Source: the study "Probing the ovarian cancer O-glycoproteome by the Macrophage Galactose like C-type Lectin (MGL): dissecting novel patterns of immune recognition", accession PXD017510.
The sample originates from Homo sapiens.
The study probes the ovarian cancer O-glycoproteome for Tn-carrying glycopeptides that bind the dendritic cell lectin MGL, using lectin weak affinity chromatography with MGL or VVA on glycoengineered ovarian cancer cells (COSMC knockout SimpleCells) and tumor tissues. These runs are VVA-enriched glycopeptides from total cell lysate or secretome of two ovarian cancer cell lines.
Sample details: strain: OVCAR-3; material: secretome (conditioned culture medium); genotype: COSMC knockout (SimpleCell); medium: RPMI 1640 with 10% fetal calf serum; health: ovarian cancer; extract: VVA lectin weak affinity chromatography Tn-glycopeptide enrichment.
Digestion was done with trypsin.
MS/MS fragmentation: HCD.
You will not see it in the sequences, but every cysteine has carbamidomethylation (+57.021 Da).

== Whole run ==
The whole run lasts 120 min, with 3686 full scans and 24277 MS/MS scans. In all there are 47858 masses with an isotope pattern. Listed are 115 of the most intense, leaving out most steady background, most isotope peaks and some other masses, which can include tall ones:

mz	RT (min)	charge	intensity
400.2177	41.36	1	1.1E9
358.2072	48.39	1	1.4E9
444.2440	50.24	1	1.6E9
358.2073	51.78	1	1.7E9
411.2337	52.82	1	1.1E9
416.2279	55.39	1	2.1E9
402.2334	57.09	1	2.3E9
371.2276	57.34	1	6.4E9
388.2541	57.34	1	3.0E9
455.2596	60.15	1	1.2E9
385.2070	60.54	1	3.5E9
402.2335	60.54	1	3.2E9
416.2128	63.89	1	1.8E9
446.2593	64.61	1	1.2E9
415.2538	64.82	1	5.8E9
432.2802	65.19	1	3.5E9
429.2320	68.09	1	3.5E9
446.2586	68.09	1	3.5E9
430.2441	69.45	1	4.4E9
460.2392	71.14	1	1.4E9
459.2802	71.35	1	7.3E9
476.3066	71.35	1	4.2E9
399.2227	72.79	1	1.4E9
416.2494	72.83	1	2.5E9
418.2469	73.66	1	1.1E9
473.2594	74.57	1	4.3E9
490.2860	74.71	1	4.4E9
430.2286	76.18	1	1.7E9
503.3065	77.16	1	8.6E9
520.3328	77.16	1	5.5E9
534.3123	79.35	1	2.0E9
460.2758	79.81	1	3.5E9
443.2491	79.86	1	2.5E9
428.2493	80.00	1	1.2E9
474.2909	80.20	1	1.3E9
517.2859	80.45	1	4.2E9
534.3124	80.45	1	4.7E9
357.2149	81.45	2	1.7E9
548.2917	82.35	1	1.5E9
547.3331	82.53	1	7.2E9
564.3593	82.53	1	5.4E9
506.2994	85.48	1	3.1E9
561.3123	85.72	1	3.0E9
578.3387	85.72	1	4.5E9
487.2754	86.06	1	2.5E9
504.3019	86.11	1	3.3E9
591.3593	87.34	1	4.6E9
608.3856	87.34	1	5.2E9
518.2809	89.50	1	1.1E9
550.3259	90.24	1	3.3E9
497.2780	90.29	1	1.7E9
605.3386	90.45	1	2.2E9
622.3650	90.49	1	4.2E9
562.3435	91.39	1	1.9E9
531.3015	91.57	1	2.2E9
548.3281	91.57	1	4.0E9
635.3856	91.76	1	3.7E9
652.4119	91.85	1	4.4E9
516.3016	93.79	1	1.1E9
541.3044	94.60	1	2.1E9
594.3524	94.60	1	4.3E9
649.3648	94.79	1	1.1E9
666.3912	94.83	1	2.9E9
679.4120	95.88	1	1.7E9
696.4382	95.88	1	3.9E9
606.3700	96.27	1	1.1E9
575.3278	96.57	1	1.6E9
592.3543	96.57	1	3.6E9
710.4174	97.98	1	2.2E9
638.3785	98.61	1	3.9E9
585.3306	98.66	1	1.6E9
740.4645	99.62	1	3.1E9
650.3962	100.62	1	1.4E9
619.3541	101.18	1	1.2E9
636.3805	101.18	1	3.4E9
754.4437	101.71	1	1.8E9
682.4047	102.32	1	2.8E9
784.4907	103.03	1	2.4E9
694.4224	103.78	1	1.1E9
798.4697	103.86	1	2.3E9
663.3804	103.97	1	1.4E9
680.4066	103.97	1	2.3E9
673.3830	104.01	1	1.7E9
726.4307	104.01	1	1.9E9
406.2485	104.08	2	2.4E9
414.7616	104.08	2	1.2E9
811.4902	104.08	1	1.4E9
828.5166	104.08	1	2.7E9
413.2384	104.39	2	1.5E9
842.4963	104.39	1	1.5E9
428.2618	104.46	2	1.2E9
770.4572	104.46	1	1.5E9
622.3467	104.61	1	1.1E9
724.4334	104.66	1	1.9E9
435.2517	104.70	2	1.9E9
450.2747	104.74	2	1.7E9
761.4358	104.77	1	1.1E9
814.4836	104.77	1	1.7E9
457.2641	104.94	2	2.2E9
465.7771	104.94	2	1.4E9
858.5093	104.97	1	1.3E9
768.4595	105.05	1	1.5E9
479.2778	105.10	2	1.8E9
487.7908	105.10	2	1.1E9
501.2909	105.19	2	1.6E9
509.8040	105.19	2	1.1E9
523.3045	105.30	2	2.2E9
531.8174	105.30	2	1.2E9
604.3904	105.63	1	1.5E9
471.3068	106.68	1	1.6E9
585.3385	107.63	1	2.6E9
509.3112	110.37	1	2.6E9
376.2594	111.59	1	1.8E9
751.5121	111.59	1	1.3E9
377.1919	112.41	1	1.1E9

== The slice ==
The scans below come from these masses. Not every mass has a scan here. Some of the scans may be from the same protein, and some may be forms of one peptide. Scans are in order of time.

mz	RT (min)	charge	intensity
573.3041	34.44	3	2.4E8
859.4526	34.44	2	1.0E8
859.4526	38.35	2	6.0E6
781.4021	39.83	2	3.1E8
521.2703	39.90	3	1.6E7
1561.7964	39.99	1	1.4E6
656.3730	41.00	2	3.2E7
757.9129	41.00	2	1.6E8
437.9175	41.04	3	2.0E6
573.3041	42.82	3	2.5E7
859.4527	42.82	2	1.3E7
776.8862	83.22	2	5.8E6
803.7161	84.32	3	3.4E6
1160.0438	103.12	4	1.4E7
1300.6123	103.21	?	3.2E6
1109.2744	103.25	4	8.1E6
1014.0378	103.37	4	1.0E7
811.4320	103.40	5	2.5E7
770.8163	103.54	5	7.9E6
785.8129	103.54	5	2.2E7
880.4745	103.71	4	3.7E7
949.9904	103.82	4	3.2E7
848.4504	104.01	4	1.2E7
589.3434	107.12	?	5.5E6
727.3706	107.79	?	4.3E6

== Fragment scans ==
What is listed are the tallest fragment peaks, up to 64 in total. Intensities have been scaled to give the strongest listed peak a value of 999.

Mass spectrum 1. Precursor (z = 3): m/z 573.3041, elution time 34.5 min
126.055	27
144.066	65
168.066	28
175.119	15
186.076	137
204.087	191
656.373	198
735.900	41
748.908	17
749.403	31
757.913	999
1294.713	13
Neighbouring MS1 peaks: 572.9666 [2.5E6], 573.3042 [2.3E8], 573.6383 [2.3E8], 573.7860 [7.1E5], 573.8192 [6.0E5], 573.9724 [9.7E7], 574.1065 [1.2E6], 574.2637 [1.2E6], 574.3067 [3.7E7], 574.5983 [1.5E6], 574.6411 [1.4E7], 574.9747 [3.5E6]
Labelled peaks: no assignments
Call: no confident match

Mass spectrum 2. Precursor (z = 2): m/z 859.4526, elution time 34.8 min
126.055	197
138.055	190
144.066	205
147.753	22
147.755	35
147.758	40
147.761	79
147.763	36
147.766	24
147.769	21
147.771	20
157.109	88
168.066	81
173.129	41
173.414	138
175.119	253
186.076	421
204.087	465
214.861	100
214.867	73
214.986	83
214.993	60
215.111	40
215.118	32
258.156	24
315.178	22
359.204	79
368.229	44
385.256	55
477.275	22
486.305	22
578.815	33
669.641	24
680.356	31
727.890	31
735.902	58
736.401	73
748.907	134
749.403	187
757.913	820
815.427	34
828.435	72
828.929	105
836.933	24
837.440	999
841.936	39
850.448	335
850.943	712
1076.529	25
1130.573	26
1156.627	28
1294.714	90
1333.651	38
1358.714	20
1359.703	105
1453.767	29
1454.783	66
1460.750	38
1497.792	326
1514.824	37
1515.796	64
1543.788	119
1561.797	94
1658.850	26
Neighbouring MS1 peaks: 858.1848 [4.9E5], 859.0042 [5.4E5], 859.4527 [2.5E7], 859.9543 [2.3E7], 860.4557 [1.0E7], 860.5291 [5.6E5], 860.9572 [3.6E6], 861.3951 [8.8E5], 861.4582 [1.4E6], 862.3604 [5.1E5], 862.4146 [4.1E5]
Labelled peaks: y1 +R at 175.119, y3 +PI at 385.256, y4 +T at 486.305, y9 at 1359.703, y9 2+ at 680.356, y10 +T at 1460.750, y11 +T at 1561.797, b2 +RT at 258.156, b3 +T at 359.204, b9 at 1333.651, b11 +PI at 1543.788, y1-H2O at 157.109, y3-NH3 at 368.229, a11 at 1515.796, prec-H2O 2+ at 850.448, prec-NH3 2+ at 850.943
Call: RTTPPT[HexNAc]T[HexNAc]ATPIR
Probability correct: 0.60
Next best: nothing close
Source protein: Fibronectin (FN1, P02751), if the peptide is right

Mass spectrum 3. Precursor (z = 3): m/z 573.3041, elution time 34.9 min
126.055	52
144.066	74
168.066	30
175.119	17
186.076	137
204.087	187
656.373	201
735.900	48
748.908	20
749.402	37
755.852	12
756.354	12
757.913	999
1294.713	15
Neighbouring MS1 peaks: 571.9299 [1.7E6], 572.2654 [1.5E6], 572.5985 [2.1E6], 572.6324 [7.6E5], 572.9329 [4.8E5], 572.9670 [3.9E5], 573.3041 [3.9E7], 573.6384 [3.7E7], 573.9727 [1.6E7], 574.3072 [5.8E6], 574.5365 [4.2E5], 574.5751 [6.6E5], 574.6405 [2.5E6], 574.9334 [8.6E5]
Labelled peaks: no assignments
Call: none found

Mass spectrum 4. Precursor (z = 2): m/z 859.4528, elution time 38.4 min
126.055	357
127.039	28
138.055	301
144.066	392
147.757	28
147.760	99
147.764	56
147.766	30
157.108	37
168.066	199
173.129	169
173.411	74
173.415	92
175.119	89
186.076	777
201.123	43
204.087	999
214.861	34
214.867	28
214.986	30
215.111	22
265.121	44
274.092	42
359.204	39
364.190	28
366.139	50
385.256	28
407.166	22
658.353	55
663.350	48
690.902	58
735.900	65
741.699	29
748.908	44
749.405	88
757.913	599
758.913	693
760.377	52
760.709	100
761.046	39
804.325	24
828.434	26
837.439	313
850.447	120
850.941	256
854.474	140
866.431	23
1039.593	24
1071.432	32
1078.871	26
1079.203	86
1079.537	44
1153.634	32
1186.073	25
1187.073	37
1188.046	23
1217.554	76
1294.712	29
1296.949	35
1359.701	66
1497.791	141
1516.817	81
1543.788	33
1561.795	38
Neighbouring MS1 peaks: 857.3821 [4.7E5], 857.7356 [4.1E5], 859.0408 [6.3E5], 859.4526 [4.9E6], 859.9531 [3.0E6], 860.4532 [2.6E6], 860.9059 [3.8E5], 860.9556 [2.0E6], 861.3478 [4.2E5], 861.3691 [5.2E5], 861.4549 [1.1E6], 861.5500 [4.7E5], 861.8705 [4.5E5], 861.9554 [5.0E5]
Labelled peaks: no assignments
Call: unknown

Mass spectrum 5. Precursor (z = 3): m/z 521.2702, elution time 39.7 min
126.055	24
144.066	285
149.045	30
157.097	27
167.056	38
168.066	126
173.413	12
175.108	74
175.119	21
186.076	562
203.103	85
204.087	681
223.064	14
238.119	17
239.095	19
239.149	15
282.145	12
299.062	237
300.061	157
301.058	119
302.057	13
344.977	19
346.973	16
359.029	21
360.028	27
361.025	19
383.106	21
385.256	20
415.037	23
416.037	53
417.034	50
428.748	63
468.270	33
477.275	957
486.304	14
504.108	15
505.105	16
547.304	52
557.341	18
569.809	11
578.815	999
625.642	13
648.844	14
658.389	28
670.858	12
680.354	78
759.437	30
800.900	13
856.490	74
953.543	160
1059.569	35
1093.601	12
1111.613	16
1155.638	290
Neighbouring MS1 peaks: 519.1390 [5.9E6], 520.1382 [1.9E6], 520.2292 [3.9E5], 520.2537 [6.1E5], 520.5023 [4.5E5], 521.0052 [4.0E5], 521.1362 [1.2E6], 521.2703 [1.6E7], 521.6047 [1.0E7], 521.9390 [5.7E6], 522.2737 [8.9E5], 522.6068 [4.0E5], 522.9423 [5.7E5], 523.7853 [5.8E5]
Labelled peaks: y1 +R at 175.119, y3 +PI at 385.256, y4 +T at 486.304, y5 +A at 557.341, y6 +T at 658.389, y7 +T at 759.437, y8 +P at 856.490, y8 2+ at 428.748, y9 +P at 953.543, y9 2+ at 477.275, y9-H2O 2+ at 468.270
Call: T[HexNAc]T[HexNAc]PPTTATPIR
Probability correct: 0.90
Next best: nothing close
Source protein: Fibronectin (FN1, P02751)

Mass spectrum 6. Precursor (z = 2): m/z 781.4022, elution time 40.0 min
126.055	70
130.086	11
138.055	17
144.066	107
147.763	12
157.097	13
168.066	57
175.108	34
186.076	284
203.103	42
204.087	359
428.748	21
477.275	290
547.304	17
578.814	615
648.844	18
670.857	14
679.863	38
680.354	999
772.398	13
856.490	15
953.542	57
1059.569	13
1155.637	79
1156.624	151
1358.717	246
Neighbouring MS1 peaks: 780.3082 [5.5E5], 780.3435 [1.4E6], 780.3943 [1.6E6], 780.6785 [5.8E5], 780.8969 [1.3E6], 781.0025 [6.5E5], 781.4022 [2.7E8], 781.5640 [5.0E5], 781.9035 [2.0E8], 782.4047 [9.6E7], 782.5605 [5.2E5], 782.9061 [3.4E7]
Labelled peaks: no assignments
Call: unknown

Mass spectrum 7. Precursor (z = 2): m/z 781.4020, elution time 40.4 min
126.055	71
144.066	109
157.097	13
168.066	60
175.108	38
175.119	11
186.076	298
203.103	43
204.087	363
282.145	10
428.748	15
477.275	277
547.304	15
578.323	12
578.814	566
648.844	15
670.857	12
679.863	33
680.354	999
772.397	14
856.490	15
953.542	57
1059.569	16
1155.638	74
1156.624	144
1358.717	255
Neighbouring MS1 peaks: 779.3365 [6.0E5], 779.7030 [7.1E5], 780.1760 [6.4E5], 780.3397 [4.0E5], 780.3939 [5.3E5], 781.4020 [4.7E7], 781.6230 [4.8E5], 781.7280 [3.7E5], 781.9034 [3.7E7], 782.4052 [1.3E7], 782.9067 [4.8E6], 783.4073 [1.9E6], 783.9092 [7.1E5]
Labelled peaks: no assignments
Call: no reliable match

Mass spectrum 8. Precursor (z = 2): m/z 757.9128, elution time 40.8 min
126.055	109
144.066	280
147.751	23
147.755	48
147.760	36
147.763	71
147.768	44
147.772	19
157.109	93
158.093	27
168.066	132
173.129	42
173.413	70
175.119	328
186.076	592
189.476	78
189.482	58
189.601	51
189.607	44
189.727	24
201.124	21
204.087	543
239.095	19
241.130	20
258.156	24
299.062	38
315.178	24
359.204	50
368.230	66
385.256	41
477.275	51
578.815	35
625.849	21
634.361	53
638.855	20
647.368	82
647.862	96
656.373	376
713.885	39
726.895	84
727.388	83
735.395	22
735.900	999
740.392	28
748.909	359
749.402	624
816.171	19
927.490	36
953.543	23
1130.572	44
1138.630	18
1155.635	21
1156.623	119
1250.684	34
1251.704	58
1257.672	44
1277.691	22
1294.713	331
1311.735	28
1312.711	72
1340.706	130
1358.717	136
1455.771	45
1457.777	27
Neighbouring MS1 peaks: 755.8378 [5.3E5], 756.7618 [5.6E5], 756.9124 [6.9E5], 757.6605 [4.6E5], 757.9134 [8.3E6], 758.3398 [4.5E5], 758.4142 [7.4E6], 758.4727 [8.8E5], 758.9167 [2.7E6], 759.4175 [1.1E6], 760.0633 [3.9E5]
Labelled peaks: y1 +R at 175.119, y3 +PI at 385.256, y9 at 1156.623, y9 2+ at 578.815, y10 +T at 1257.672, y11 +T at 1358.717, b2 +RT at 258.156, b3 +T at 359.204, b9 at 1130.572, b11 +PI at 1340.706, y1-H2O at 157.109, y1-NH3 at 158.093, y3-NH3 at 368.230, b2-NH3 at 241.130, a11 at 1312.711, prec-H2O 2+ at 748.909, prec-NH3 2+ at 749.402
Call: RTTPPTTAT[HexNAc]PIR
Probability correct: 0.15
Next best: RTTPPTT[HexNAc]ATPIR 0.10; RTTPPT[HexNAc]TATPIR 0.10
Source protein: Fibronectin (FN1, P02751), if the peptide is right

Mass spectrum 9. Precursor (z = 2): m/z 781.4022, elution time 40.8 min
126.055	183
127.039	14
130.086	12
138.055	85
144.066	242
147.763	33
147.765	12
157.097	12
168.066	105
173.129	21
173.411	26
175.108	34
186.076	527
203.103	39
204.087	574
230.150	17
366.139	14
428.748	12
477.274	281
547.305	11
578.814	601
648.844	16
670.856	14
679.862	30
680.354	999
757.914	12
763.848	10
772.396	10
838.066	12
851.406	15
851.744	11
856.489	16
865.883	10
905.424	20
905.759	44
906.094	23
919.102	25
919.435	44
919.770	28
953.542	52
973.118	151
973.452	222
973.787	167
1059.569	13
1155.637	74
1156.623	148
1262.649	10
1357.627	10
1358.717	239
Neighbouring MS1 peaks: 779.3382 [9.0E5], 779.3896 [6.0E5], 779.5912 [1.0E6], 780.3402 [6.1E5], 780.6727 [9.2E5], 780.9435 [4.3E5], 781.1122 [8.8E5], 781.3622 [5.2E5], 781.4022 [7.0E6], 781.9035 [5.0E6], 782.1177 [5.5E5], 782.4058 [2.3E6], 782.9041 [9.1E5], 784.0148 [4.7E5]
Labelled peaks: no assignments
Call: not identified

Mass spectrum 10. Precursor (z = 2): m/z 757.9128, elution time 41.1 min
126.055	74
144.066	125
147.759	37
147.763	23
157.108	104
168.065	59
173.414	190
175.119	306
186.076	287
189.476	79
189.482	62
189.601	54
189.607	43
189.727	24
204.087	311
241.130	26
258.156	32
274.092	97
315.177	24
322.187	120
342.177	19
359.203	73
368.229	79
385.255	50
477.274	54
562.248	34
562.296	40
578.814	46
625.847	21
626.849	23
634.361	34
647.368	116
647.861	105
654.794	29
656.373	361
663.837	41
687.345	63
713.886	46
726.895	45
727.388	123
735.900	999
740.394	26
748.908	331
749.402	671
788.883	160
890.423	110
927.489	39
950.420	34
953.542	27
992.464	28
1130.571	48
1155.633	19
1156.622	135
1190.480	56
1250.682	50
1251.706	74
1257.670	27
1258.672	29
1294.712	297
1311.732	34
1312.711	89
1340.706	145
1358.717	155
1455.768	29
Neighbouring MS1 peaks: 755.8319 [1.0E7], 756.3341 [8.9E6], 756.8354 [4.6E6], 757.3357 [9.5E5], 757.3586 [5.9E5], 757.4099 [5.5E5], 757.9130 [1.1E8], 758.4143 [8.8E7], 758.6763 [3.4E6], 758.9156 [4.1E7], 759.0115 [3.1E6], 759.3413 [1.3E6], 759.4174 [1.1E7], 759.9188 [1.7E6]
Labelled peaks: y1 +R at 175.119, y3 +PI at 385.255, y9 at 1156.622, y9 2+ at 578.814, y10 +T at 1257.670, y11 +T at 1358.717, b2 +RT at 258.156, b3 +T at 359.203, b9 at 1130.571, b11 +PI at 1340.706, y1-H2O at 157.108, y3-NH3 at 368.229, b2-NH3 at 241.130, b3-NH3 at 342.177, a11 at 1312.711, prec-H2O 2+ at 748.908, prec-NH3 2+ at 749.402, y10 M+1 at 1258.672
Call: RTTPPTTAT[HexNAc]PIR
Probability correct: 0.15
Next best: RTTPPTT[HexNAc]ATPIR 0.10; RTTPPT[HexNAc]TATPIR 0.10
Source protein: Fibronectin (FN1, P02751), if the peptide is right

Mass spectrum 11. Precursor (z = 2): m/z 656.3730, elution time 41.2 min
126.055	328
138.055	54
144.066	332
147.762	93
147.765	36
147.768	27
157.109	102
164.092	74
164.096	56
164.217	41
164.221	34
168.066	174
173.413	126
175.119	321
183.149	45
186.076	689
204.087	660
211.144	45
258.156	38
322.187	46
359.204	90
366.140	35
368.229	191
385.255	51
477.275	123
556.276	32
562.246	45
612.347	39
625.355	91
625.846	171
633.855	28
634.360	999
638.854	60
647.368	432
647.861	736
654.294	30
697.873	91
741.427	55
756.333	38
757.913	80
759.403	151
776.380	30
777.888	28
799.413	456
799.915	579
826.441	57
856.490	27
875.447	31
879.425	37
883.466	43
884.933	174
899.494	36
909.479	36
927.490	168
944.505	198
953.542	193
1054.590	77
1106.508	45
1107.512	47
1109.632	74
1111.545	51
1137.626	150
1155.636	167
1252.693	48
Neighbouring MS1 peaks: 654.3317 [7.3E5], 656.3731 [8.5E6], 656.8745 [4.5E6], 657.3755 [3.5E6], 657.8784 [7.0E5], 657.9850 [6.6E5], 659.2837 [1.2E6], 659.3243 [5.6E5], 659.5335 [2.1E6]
Relative to scan 5, the neutral mass is about 250.06 Da lighter. The peaks in common include that scan's y1, y3, y8, y9 and y9 2+.
Labelled peaks: y1 +R at 175.119, y3 +PI at 385.255, y8 at 856.490, y9 +P at 953.542, y9 2+ at 477.275, y10 +T at 1054.590, y11 +T at 1155.636, b2 +RT at 258.156, b3 +T at 359.204, b8 at 826.441, b9 +T at 927.490, b11 +PI at 1137.626, y1-H2O at 157.109, y3-NH3 at 368.229, y7-H2O at 741.427, b9-H2O at 909.479, a9 at 899.494, a11 at 1109.632, prec-H2O 2+ at 647.368, prec-NH3 2+ at 647.861
Call: RTTPPTTATPIR
Probability correct: 0.99
Next best: nothing close
Source protein: Fibronectin (FN1, P02751)

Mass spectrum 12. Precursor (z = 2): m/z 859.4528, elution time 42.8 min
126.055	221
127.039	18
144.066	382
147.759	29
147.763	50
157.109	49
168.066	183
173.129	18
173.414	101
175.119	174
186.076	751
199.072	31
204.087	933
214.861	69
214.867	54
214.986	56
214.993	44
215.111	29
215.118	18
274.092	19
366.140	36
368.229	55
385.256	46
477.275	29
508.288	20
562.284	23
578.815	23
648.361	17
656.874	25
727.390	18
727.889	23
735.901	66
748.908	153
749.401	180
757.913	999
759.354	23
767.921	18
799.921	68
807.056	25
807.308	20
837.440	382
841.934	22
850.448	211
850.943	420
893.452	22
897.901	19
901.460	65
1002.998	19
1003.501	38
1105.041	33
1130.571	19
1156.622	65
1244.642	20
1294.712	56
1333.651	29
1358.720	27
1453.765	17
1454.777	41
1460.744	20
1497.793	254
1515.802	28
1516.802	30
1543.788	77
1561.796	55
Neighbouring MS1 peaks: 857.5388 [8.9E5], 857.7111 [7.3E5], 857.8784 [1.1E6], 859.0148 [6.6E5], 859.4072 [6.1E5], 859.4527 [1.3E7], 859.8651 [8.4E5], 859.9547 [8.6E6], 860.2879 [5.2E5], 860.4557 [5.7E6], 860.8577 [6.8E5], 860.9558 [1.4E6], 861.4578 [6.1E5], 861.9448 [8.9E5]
Labelled peaks: y1 +R at 175.119, y3 +PI at 385.256, y9 at 1156.622, y9 2+ at 578.815, y10 +T[HexNAc] at 1460.744, y11 +T at 1561.796, b3 +RTT[HexNAc] at 562.284, b9 at 1333.651, b11 +PI at 1543.788, y1-H2O at 157.109, y3-NH3 at 368.229, prec-H2O 2+ at 850.448, prec-NH3 2+ at 850.943
Call: RTT[HexNAc]PPTTAT[HexNAc]PIR
Probability correct: 0.15
Next best: RTT[HexNAc]PPTT[HexNAc]ATPIR 0.10; RTT[HexNAc]PPT[HexNAc]TATPIR 0.10
Source protein: Fibronectin (FN1, P02751), if the peptide is right

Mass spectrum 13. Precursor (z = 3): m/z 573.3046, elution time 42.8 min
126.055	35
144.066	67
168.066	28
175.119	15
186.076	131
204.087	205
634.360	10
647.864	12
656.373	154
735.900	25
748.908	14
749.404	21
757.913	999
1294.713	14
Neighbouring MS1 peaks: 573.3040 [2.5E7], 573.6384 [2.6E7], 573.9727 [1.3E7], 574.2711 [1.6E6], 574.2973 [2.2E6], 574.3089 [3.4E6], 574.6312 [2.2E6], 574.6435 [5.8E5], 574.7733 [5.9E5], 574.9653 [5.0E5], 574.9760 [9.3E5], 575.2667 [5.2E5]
Labelled peaks: no assignments
Call: none found

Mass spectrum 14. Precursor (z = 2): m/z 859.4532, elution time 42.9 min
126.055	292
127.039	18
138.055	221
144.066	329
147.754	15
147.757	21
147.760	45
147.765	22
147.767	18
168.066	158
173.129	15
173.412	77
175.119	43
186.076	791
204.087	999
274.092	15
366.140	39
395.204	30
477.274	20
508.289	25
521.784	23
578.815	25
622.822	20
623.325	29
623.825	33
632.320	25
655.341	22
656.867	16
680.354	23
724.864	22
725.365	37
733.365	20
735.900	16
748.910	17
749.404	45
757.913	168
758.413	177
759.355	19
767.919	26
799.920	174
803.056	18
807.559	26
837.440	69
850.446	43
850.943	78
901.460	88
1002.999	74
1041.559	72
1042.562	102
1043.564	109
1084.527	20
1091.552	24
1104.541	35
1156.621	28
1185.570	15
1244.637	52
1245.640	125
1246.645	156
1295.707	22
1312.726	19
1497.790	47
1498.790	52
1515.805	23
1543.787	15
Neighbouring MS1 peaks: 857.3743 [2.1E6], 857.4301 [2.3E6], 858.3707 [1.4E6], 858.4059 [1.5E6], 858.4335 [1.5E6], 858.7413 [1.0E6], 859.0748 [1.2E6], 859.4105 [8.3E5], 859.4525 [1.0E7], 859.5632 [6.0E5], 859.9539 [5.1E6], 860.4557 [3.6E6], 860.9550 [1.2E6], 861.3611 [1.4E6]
Labelled peaks: no assignments
Call: unknown

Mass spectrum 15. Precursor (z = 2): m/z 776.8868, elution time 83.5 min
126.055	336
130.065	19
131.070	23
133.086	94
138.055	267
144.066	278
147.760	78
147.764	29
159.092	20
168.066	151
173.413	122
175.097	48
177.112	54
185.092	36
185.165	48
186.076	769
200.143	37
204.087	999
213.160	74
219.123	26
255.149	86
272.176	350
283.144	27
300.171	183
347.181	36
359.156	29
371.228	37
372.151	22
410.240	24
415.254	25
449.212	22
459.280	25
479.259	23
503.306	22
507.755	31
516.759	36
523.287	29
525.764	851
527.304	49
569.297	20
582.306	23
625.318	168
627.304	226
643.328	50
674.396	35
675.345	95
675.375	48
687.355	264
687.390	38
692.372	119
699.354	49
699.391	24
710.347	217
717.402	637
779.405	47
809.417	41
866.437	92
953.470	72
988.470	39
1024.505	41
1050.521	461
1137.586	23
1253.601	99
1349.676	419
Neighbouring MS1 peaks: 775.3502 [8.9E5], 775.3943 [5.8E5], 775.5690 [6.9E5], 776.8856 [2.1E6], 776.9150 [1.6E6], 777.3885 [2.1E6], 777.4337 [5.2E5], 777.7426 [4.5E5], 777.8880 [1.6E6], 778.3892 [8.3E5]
Labelled peaks: y6 at 692.372, y7 +S at 779.405, y8 +S at 866.437, y9 +S at 953.470, y10 +P at 1050.521, y10 2+ at 525.764, y11 2+ +L at 582.306, b2 +WL at 300.171, y6-NH3 at 675.345, y10-H2O 2+ at 516.759, a2 at 272.176, ox HexNAc fragment at 138.055, ox HexNAc fragment at 144.066, ox HexNAc-2H2O at 168.066, ox HexNAc-H2O at 186.076, ox HexNAc at 204.087, Y0 at 1349.676, int PS at 185.092, int PSSS at 359.156, imm. W at 159.092
Call: WLPSSSPVTGYR + O-linked sugar of composition HexNAc1 (+203.079 Da) (site open)
Probability correct: 0.90
Next best: nothing close
Source protein: Fibronectin (FN1, P02751)

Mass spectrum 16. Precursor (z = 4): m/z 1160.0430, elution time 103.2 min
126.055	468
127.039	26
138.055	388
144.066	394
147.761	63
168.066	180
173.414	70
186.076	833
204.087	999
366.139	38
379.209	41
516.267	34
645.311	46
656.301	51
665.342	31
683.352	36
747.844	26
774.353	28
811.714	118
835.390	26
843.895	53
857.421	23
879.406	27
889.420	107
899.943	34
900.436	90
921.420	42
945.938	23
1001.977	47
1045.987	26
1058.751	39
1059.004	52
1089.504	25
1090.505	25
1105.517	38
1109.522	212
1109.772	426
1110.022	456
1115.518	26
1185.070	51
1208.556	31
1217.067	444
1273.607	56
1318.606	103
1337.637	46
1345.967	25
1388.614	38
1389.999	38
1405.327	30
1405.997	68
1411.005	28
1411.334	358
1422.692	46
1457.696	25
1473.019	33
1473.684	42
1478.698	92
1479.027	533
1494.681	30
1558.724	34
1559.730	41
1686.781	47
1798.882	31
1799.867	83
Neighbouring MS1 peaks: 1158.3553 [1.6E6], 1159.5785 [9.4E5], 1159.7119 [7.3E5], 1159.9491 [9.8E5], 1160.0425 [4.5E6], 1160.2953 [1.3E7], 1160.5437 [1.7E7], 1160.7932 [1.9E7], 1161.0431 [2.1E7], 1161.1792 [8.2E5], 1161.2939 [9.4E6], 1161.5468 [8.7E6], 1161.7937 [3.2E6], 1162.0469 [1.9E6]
Labelled peaks: y3 +GFR at 379.209, y4 +H at 516.267, y5 +E at 645.311, y6 +E at 774.353, y7 +F at 921.420, y12 at 1494.681, y12 2+ at 747.844, y15 2+ +PSV at 889.420, y18 2+ +GQQ at 1045.987, y19 2+ +S at 1089.504, y22 2+ +PGT at 1217.067, y22 3+ at 811.714, y23 2+ +L at 1273.607, y24 2+ +Q at 1337.637, y26 2+ +GI at 1422.692, b6 at 683.352, b10 at 1115.518, y15-CH4SO 2+ at 857.421, y22-CH4SO 2+ at 1185.070, y22-NH3 2+ at 1208.556, b6-H2O at 665.342
Call: TPFVTHPGYDT[HexNAc]GN[HexNAc]GIQLPGTSGQQPSVGQQM[Oxidation]IFEEHGFR
Probability correct: 0.35
Next best: nothing close
Source protein: Fibronectin (FN1, P02751), if the peptide is right

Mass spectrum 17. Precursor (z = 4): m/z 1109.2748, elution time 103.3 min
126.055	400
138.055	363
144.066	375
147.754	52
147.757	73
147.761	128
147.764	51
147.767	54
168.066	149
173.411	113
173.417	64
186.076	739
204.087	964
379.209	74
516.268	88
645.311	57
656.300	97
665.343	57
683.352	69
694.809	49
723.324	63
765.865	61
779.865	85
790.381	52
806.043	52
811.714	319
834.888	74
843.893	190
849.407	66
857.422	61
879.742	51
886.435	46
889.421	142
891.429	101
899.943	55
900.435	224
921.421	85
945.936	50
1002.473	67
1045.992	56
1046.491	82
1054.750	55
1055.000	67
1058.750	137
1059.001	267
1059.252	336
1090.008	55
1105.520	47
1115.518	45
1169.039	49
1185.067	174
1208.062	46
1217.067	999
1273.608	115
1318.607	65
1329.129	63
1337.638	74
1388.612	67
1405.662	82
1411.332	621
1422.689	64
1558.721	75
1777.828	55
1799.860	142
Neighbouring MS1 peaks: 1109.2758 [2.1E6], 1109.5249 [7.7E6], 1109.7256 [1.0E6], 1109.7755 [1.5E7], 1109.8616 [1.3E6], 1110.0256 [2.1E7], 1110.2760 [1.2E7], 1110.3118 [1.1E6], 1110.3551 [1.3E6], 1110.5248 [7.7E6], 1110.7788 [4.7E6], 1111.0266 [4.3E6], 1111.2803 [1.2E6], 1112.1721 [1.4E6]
Labelled peaks: y3 +GFR at 379.209, y4 +H at 516.268, y5 +E at 645.311, y7 +FE at 921.421, y15 at 1777.828, y15 2+ at 889.421, y18 2+ +GQQ at 1045.992, y22 2+ at 1217.067, y22 3+ at 811.714, y23 2+ +L at 1273.608, y23 3+ at 849.407, y24 2+ +Q at 1337.638, y26 2+ +GI at 1422.689, b6 at 683.352, b10 at 1115.518, b24 2+ at 1329.129, y15-CH4SO 2+ at 857.422, y22-CH4SO 2+ at 1185.067, y22-H2O 2+ at 1208.062, b6-H2O at 665.343, y18 2+ M+1 at 1046.491
Call: TPFVTHPGYDT[HexNAc]GNGIQLPGTSGQQPSVGQQM[Oxidation]IFEEHGFR
Probability correct: 0.25
Next best: TPFVTHPGYDTGN[HexNAc]GIQLPGTSGQQPSVGQQM[Oxidation]IFEEHGFR 0.10
Source protein: Fibronectin (FN1, P02751), if the peptide is right

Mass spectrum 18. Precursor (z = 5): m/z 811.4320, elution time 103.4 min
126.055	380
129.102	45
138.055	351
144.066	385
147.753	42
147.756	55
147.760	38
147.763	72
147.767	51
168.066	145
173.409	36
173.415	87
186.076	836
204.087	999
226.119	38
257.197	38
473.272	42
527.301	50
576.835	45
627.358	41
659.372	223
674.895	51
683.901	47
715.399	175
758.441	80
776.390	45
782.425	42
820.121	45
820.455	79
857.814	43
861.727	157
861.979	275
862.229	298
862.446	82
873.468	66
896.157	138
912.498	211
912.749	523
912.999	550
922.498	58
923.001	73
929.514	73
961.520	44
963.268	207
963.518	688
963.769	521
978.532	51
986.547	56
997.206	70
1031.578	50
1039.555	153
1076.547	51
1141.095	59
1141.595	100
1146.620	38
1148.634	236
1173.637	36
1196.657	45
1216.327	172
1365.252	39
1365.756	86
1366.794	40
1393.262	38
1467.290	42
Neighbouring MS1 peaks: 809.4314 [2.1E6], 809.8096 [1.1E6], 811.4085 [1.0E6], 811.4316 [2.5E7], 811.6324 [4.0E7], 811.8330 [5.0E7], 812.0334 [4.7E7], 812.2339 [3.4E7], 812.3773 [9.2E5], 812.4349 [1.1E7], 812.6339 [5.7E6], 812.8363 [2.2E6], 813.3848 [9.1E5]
Labelled peaks: y6 at 659.372, y7 +V at 758.441, y8 +D at 873.468, y9 +L at 986.547, y17 2+ at 922.498, y19 2+ +PH at 1039.555, y21 2+ +TL at 1146.620, y25 2+ at 1365.252, b2 +KK at 257.197, b2 2+ at 129.102, b4 +TD at 473.272, b6 +EL at 715.399, b9 2+ +PQL at 527.301, b10 2+ +V at 576.835, b11 2+ +T at 627.358, b12 +L at 1366.794, b12 2+ at 683.901, b18 2+ at 1031.578, b21 3+ +GPE at 782.425, b22 3+ +I at 820.121, b23 3+ +L at 857.814, b24 3+ +D at 896.157, b25 2+ +V at 1393.262, b12-H2O 2+ at 674.895, ox HexNAc fragment at 138.055, ox HexNAc fragment at 144.066, ox HexNAc-2H2O at 168.066, ox HexNAc-H2O at 186.076, ox HexNAc at 204.087, Y0 4+ at 861.727, Y1 4+ at 912.498, Y0 3+ at 1148.634, Y1 3+ at 1216.327, int PQ at 226.119, b22 3+ M+1 at 820.455, Y0 4+ M+1 at 861.979, Y0 4+ M+2 at 862.229, Y1 4+ M+1 at 912.749, Y1 4+ M+2 at 912.999, y17 2+ M+1 at 923.001, y25 2+ M+1 at 1365.756
Call: KKTDELPQLVTLPHPNLHGPEILDVPSTVQK plus O-linked sugar of composition HexNAc3 (+609.238 Da), site not determined
Probability correct: 0.90
Next best: nothing close
Source protein: Fibronectin (FN1, P02751)

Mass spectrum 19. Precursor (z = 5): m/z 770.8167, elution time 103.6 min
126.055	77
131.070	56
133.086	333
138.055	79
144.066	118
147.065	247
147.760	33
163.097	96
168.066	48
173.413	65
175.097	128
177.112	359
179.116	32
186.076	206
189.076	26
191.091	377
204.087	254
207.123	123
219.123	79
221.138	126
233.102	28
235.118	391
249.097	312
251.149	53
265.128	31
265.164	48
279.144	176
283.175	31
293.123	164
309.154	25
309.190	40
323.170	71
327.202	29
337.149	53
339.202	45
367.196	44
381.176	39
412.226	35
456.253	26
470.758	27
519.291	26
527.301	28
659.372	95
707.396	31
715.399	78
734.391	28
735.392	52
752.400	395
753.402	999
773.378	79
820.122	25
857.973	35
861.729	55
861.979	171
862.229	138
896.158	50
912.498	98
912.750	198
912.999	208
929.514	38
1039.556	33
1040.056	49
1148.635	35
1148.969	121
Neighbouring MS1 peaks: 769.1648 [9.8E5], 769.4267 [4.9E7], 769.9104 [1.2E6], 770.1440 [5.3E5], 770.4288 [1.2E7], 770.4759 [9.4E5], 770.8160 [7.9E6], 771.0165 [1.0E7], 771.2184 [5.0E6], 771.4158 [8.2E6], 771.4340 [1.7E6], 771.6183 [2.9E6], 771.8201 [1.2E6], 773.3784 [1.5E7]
Labelled peaks: no assignments
Call: no peptide assigned

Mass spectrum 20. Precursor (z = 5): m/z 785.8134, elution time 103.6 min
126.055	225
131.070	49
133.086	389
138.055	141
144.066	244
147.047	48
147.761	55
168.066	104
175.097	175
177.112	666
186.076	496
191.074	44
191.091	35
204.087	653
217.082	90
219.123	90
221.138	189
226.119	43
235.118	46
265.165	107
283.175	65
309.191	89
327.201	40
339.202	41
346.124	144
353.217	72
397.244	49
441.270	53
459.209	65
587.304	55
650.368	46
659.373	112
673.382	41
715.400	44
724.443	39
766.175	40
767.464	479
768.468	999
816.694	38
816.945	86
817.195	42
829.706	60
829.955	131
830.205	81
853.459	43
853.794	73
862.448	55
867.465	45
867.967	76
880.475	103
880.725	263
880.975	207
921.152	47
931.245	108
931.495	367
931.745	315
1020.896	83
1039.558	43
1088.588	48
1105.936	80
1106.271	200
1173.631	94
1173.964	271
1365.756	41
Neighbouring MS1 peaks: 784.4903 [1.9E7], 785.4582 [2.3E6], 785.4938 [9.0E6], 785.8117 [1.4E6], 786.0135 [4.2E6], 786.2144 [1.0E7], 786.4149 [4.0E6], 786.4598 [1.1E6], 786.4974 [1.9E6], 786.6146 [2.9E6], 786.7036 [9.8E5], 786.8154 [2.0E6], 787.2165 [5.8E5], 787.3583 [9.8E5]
Labelled peaks: no assignments
Call: unassigned

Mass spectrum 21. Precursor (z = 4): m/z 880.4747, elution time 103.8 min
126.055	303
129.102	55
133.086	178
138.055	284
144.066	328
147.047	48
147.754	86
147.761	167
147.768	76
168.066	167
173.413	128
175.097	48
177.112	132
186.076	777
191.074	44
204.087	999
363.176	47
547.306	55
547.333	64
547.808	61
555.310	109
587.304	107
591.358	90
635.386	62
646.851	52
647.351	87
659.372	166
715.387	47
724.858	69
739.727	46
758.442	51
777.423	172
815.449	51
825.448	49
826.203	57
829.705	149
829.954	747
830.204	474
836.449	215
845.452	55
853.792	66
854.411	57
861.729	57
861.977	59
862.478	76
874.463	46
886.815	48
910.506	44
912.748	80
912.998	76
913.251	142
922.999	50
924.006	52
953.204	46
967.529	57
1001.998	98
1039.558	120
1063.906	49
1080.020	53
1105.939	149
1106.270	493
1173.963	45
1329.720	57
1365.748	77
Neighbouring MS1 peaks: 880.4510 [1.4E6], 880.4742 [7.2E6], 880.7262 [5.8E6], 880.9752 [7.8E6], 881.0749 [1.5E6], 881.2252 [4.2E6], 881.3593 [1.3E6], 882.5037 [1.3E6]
Labelled peaks: no assignments
Call: none found

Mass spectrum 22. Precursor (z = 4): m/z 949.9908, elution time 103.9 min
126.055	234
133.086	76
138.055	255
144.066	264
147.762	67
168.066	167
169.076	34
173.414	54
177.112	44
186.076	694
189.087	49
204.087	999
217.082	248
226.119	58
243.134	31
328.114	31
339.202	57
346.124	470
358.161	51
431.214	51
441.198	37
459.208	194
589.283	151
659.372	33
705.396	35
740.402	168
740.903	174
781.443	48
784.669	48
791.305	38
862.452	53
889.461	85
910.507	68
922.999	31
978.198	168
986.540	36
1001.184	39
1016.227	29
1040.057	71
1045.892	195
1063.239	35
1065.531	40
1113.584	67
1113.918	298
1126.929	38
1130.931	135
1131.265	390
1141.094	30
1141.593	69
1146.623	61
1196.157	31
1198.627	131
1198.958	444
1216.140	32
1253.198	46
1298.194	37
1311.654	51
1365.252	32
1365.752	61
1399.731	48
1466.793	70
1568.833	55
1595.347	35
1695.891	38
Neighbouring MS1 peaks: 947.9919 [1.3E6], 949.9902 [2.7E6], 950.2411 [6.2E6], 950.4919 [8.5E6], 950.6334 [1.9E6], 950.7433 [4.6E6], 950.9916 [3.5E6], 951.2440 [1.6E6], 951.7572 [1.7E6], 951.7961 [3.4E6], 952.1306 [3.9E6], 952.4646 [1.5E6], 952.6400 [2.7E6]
Labelled peaks: no assignments
Call: not identified

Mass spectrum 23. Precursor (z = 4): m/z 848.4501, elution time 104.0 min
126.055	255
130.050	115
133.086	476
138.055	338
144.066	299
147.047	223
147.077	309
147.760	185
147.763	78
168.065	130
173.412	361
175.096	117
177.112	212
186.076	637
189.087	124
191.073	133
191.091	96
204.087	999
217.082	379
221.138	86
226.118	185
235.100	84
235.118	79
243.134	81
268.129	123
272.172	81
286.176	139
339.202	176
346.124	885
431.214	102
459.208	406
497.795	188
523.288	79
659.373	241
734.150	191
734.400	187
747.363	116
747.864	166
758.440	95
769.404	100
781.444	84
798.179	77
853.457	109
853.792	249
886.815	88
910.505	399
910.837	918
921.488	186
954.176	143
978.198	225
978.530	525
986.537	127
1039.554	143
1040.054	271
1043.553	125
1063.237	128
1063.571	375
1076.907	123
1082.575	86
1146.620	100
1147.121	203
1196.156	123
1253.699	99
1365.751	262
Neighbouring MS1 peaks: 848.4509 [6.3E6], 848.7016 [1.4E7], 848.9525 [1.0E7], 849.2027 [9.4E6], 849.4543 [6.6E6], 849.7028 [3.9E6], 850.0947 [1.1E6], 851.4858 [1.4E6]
Labelled peaks: no assignments
Call: no confident match

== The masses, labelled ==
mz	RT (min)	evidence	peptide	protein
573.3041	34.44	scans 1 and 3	unknown	-
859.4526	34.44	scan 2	RTTPPT[HexNAc]T[HexNAc]ATPIR (uncertain)	FN1, if the peptide is right
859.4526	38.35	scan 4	unknown	-
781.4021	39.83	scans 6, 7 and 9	unknown	-
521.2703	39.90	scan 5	T[HexNAc]T[HexNAc]PPTTATPIR	FN1
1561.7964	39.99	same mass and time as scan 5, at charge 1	T[HexNAc]T[HexNAc]PPTTATPIR	FN1
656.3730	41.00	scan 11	RTTPPTTATPIR	FN1
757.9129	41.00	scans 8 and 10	RTTPPTTAT[HexNAc]PIR (only a guess)	FN1, if the peptide is right
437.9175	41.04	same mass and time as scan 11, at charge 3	RTTPPTTATPIR	FN1
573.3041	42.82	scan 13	unknown	-
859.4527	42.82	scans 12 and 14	RTT[HexNAc]PPTTAT[HexNAc]PIR (only a guess)	FN1, if the peptide is right
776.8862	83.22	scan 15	WLPSSSPVTGYR and O-linked sugar of composition HexNAc1 (+203.079 Da), position not fixed by the fragments	FN1
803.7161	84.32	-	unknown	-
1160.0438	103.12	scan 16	TPFVTHPGYDT[HexNAc]GN[HexNAc]GIQLPGTSGQQPSVGQQM[Oxidation]IFEEHGFR (only a guess)	FN1, if the peptide is right
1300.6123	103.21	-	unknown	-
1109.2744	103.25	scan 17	TPFVTHPGYDT[HexNAc]GNGIQLPGTSGQQPSVGQQM[Oxidation]IFEEHGFR (only a guess)	FN1, if the peptide is right
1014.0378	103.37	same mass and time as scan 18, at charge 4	KKTDELPQLVTLPHPNLHGPEILDVPSTVQK, carrying O-linked sugar of composition HexNAc3 (+609.238 Da) at an undetermined site	FN1
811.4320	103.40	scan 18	KKTDELPQLVTLPHPNLHGPEILDVPSTVQK, carrying O-linked sugar of composition HexNAc3 (+609.238 Da) at an undetermined site	FN1
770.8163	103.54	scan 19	unknown	-
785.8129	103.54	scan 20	unknown	-
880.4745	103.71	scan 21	unknown	-
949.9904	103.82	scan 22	unknown	-
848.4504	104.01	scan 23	unknown	-
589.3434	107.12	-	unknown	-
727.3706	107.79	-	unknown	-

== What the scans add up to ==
- Scans 5, 11, 15 and 18: 4 peptides of Fibronectin (FN1, P02751). These scans cover residues 1653-1664, 2080-2110 and 2150-2161 of its 2477 residues. Scans 2, 8, 10, 12, 16 and 17 may belong here too.